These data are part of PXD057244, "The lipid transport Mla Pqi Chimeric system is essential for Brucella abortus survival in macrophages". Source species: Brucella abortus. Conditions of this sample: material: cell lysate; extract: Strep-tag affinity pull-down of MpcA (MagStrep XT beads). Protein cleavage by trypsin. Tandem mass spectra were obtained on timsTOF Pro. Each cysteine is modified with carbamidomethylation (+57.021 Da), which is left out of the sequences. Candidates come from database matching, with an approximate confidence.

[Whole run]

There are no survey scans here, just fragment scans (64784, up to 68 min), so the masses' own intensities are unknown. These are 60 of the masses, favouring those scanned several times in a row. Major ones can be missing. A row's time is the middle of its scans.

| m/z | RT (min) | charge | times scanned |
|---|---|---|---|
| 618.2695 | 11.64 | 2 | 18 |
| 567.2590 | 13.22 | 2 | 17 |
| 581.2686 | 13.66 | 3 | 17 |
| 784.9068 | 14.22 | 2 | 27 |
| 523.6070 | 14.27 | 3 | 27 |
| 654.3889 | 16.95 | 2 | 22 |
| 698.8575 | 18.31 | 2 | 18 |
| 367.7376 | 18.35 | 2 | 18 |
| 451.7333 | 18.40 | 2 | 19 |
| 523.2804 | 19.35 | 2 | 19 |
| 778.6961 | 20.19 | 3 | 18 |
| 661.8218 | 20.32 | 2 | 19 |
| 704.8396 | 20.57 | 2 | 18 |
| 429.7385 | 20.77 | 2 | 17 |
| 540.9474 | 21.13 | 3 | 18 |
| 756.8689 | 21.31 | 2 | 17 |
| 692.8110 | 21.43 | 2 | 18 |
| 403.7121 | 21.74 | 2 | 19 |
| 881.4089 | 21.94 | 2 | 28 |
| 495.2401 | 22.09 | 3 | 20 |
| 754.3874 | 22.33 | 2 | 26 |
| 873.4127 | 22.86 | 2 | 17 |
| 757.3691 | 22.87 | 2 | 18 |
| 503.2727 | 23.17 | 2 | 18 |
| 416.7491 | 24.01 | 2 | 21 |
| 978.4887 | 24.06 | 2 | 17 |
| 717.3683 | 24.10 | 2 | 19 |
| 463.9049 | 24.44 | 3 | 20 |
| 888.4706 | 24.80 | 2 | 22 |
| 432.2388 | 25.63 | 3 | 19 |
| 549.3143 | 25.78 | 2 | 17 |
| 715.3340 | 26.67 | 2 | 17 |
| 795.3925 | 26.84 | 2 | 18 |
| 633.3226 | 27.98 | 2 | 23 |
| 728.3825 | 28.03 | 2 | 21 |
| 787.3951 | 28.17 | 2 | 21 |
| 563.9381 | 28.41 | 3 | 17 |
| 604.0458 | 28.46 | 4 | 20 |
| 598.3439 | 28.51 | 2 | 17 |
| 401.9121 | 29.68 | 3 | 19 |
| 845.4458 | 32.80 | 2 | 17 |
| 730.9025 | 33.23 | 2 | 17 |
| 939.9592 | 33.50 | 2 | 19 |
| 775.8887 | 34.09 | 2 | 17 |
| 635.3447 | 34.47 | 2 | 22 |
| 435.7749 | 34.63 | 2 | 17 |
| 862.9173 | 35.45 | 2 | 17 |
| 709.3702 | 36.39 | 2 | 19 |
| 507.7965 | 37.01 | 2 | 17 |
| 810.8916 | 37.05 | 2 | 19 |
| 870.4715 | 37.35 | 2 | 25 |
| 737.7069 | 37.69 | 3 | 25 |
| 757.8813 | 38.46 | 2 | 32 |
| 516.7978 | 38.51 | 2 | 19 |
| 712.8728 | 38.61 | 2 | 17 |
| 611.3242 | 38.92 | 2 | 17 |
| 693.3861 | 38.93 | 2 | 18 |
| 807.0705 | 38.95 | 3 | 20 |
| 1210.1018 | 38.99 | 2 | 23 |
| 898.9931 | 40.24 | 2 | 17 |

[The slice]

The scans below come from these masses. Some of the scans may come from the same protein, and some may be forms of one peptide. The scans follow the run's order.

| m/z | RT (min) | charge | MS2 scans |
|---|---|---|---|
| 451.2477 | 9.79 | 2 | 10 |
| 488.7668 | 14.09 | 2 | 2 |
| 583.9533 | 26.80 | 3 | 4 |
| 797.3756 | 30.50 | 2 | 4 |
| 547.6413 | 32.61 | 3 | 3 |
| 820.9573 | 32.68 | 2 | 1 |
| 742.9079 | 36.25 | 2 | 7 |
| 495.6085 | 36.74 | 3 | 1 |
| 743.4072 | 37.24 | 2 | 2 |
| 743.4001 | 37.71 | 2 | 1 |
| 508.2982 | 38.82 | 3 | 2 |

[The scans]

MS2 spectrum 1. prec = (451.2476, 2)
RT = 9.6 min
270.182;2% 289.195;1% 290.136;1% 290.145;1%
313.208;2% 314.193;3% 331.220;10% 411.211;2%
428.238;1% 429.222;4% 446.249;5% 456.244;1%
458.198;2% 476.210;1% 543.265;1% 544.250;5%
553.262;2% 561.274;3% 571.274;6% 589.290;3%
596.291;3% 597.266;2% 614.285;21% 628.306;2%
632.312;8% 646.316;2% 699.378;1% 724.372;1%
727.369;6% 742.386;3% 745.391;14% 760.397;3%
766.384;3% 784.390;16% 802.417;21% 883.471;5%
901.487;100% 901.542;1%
Sequence: VGIADDRR
Confidence: near certain
Not ruled out: n/a
Source protein: Small ribosomal subunit protein uS13 (rpsM, Q57CT0)
Explained peaks:
270.182,b3
313.208,y2-18
314.193,y2-17
331.220,y2
428.238,y3-18
429.222,y3-17
446.249,y3
456.244,b5
458.198,ADDR internal
543.265,y4-18
544.250,y4-17
553.262,b6-18
561.274,y4
571.274,b6
632.312,y5
699.378,a7
727.369,b7
745.391,y6
802.417,y7
901.487,precursor

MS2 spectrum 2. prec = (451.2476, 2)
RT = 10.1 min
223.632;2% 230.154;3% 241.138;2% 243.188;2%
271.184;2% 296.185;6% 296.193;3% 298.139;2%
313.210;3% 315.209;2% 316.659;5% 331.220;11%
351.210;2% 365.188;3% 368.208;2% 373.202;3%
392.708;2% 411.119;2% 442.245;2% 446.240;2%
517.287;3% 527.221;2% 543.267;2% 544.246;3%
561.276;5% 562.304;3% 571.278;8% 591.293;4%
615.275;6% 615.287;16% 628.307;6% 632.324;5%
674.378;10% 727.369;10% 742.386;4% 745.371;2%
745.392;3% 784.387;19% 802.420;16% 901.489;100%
The same precursor as scan 1 and at about the same time. Recurring here: that scan's b6, b7, y2, y3, y4, y6 and y7.
Sequence: VGIADDRR
Confidence: near certain
Not ruled out: n/a
Source protein: Small ribosomal subunit protein uS13 (rpsM, Q57CT0)
Explained peaks:
313.210,y2-18
316.659,y5^2
331.220,y2
373.202,y6^2
392.708,y7-18^2
442.245,precursor-18^2
446.240,y3
543.267,y4-18
544.246,y4-17
561.276,y4
571.278,b6
615.287,y5-17
727.369,b7
745.392,y6
802.420,y7
901.489,precursor

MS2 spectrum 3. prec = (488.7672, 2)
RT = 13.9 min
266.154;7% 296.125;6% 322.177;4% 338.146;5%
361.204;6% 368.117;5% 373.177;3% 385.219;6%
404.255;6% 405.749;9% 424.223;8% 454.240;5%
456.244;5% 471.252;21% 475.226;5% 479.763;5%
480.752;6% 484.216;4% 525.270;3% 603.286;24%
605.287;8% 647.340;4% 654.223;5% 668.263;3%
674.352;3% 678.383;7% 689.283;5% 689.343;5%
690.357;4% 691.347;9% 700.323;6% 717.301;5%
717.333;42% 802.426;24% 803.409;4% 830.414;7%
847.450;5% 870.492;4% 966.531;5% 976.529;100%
Sequence: REVSMNIK
Confidence: toss-up
Not ruled out: n/a
Source protein: Small ribosomal subunit protein uS13 (rpsM, Q57CT0), if the peptide is right
Explained peaks:
385.219,b3
454.240,b4-18
479.763,precursor-18^2
603.286,b5
674.352,y6-17
689.343,a6
717.333,b6
802.426,y7-18
803.409,y7-17
830.414,b7
976.529,precursor

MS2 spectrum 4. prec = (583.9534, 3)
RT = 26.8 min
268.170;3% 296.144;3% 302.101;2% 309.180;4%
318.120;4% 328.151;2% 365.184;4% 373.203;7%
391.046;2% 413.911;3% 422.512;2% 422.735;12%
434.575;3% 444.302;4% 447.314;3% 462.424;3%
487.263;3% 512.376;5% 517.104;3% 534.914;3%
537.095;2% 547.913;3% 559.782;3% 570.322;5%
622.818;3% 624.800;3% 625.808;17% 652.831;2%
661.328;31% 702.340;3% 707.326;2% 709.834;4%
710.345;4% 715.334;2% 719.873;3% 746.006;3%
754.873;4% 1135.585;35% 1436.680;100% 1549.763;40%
Sequence: EAIDADYQVEGDLRR
Confidence: near certain
Not ruled out: n/a
Source protein: Small ribosomal subunit protein uS13 (rpsM, Q57CT0)
Explained peaks:
302.101,DAD internal
373.203,y6^2
422.735,y7^2
444.302,y3
559.782,y9-17^2
625.808,y10^2
661.328,y11^2
709.834,y12-18^2
1135.585,y9
1436.680,y12
1549.763,y13

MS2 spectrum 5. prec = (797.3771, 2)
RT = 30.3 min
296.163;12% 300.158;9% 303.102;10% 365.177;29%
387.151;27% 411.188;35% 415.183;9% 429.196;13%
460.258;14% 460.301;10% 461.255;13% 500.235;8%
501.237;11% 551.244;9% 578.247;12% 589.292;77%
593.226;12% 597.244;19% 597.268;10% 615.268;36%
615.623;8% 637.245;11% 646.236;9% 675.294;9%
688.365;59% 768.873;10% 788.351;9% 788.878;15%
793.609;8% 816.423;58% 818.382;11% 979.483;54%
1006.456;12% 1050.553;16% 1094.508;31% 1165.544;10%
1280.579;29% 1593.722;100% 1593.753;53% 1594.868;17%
Sequence: EAIDADYQVEGDLR
Confidence: near certain
Not ruled out: n/a
Source protein: Small ribosomal subunit protein uS13 (rpsM, Q57CT0)
Explained peaks:
296.163,b3-18
300.158,AID internal
411.188,b4-18
415.183,IDAD internal
429.196,b4
460.258,y4
500.235,b5
589.292,y5
597.244,b6-18
615.268,b6
688.365,y6
816.423,y7
979.483,y8
1094.508,y9
1165.544,y10
1280.579,y11

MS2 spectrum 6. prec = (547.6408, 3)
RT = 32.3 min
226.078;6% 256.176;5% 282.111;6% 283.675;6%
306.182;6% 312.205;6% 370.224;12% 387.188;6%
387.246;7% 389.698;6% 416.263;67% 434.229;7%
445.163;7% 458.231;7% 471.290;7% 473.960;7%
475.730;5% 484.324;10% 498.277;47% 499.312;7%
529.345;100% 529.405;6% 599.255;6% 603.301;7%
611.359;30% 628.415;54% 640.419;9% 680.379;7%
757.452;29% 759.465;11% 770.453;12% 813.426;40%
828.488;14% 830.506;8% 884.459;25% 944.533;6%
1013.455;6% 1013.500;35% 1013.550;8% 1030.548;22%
Sequence: RVNQLSDAEVLQIR
Confidence: near certain
Not ruled out: n/a
Source protein: Small ribosomal subunit protein uS13 (rpsM, Q57CT0)
Explained peaks:
256.176,b2
306.182,b5^2
370.224,b3
387.188,LSDA internal
416.263,y3
498.277,b4
529.345,y4
611.359,b5
628.415,y5
680.379,b6-18
757.452,y6
813.426,b7
828.488,y7
884.459,b8
1013.500,b9
1030.548,y9

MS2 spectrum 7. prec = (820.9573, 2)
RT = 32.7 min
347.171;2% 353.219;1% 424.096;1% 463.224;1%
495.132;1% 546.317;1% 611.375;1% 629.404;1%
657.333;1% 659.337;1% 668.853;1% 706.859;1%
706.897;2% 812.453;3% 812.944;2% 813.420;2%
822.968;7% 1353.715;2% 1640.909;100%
Sequence: RVNQLSDAEVLQIR
Confidence: toss-up
Not ruled out: n/a
Source protein: Small ribosomal subunit protein uS13 (rpsM, Q57CT0), if the peptide is right
Explained peaks:
668.853,b12-17^2
812.453,precursor-17^2
813.420,b7
1353.715,b12
1640.909,precursor

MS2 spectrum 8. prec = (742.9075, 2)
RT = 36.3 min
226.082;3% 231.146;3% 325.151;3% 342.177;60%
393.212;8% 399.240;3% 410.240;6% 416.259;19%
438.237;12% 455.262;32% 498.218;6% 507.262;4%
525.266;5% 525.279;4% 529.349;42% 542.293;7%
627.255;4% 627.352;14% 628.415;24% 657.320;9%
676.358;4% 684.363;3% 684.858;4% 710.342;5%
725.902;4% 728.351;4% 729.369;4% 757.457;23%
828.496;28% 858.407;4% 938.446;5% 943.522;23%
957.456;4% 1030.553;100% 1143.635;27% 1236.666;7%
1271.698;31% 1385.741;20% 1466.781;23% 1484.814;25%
Against scan 6, the neutral mass is about 156.10 Da lighter. The peaks in common include that scan's y3, y4, y5, y6, y7 and y9. Shifted by that mass: that scan's b4 to 342.177 (b3 here), b5 to 455.262 (b4 here), b7 to 657.320 (b6 here), b8 to 728.351 (b7 here).
Sequence: VNQLSDAEVLQIR
Confidence: near certain
Not ruled out: n/a
Source protein: Small ribosomal subunit protein uS13 (rpsM, Q57CT0)
Explained peaks:
325.151,b3-17
342.177,b3
399.240,y3-17
416.259,y3
438.237,b4-17
455.262,b4
525.266,b5-17
529.349,y4
542.293,b5
627.352,y11-18^2
628.415,y5
657.320,b6
684.363,y12-18^2
684.858,y12-17^2
710.342,b7-18
728.351,b7
757.457,y6
828.496,y7
943.522,y8
1030.553,y9
1143.635,y10
1271.698,y11
1385.741,y12
1484.814,precursor

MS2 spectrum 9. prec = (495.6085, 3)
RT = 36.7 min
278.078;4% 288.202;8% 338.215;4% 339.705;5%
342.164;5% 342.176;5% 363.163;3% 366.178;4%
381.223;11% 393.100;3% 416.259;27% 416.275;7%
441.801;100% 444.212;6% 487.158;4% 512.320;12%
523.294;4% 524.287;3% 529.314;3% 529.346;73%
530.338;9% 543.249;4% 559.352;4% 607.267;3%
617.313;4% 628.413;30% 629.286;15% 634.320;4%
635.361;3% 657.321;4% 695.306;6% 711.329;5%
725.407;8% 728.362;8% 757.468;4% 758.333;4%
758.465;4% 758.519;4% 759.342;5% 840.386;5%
Same neutral mass as scan 8, at another charge and at about the same time. Shared peaks include that scan's b3, b6, b7, y3, y4, y5 and y6.
Sequence: VNQLSDAEVLQIR
Confidence: near certain
Not ruled out: n/a
Source protein: Small ribosomal subunit protein uS13 (rpsM, Q57CT0)
Explained peaks:
288.202,y2
342.176,b3
416.259,y3
444.212,QLSD internal
512.320,y4-17
524.287,b5-18
529.346,y4
628.413,y5
657.321,b6
711.329,b7-17
728.362,b7
757.468,y6
840.386,b8-17

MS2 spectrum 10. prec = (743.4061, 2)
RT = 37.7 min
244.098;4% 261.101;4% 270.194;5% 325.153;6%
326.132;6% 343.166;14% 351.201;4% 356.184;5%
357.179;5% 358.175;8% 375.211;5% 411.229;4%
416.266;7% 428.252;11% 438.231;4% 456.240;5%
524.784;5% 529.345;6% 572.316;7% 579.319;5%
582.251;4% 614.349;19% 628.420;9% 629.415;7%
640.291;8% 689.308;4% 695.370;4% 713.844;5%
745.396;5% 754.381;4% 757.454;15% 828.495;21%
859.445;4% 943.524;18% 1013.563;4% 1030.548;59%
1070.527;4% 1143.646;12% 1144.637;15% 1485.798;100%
Against scan 9, this peptide measures about 0.99 Da heavier. Recurring here: scan 9's y3, y4, y5 and y6. Shifted by that mass: scan 9's b3 to 343.166.
Sequence: VN[Deamidated]QLSDAEVLQIR
Confidence: likely
Not ruled out: VNQ[Deamidated]LSDAEVLQIR (long shot)
Source protein: Small ribosomal subunit protein uS13 (rpsM, Q57CT0)
Explained peaks for the first candidate:
270.194,y2-18
325.153,b3-18
326.132,b3-17
343.166,b3
357.179,N[Deamidated]QL internal
416.266,y3
428.252,a4
438.231,b4-18
456.240,b4
529.345,y4
572.316,y10^2
628.420,y5
640.291,b6-18
757.454,y6
828.495,y7
943.524,y8
1030.548,y9
1070.527,b10
1143.646,y10
1485.798,precursor

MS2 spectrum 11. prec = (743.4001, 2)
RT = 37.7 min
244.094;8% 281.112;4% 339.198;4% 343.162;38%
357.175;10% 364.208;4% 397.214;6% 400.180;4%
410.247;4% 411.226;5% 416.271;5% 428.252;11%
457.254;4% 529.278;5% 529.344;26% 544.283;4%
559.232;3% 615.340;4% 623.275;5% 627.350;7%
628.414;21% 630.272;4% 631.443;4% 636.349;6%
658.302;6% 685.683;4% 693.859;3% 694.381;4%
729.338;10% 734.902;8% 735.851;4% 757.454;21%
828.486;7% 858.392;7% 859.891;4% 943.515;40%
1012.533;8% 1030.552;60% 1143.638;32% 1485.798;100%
Compared with scan 9, this peptide measures about 0.98 Da heavier. Shared peaks include that scan's y4, y5 and y6. Moved by the same mass: scan 9's b3 to 343.162, b6 to 658.302, b7 to 729.338.
Sequence: VN[Deamidated]QLSDAEVLQIR
Confidence: very likely
Not ruled out: n/a
Source protein: Small ribosomal subunit protein uS13 (rpsM, Q57CT0)
Explained peaks:
244.094,N[Deamidated]Q internal
343.162,b3
357.175,N[Deamidated]QL internal
529.344,y4
627.350,y11-18^2
628.414,y5
636.349,y11^2
658.302,b6
693.859,y12^2
729.338,b7
757.454,y6
828.486,y7
858.392,b8
943.515,y8
1012.533,y9-18
1030.552,y9
1143.638,y10

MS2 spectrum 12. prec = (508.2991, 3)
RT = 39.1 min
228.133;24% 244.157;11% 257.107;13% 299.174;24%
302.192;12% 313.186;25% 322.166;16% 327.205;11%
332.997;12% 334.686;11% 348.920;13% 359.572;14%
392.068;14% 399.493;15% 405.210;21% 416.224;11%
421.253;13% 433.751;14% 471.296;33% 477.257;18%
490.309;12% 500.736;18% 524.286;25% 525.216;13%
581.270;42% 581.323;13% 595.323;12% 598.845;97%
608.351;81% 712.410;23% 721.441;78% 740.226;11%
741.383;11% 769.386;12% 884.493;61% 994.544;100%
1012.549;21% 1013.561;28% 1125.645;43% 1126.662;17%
Sequence: VNIALQYIHGIGPK
Confidence: near certain
Not ruled out: n/a
Source protein: Small ribosomal subunit protein uS13 (rpsM, Q57CT0)
Explained peaks:
228.133,NI internal
299.174,NIA internal
313.186,ALQ internal
327.205,b3
471.296,y5
598.845,y11^2
608.351,y6
712.410,y13^2
721.441,y7
884.493,y8
1012.549,y9
1125.645,y10

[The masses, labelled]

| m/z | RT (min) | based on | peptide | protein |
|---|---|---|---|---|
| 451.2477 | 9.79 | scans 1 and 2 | VGIADDRR | rpsM |
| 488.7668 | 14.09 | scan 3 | REVSMNIK (uncertain) | rpsM, if the peptide is right |
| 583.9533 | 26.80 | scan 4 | EAIDADYQVEGDLRR | rpsM |
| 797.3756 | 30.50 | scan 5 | EAIDADYQVEGDLR | rpsM |
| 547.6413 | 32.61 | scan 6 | RVNQLSDAEVLQIR | rpsM |
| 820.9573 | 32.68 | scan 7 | RVNQLSDAEVLQIR (uncertain) | rpsM, if the peptide is right |
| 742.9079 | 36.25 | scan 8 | VNQLSDAEVLQIR | rpsM |
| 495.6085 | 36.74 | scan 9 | VNQLSDAEVLQIR | rpsM |
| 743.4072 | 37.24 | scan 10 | VN[Deamidated]QLSDAEVLQIR (site uncertain) | rpsM |
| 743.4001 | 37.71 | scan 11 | VN[Deamidated]QLSDAEVLQIR | rpsM |
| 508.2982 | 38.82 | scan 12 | VNIALQYIHGIGPK | rpsM |

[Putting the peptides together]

- Scans 1, 2, 4, 5, 6, 8, 9, 10, 11 and 12: 6 peptides of Small ribosomal subunit protein uS13 (rpsM, Q57CT0). These scans cover residues 15-28 and 37-72 of its 122 residues. Scans 3 and 7 may belong here too.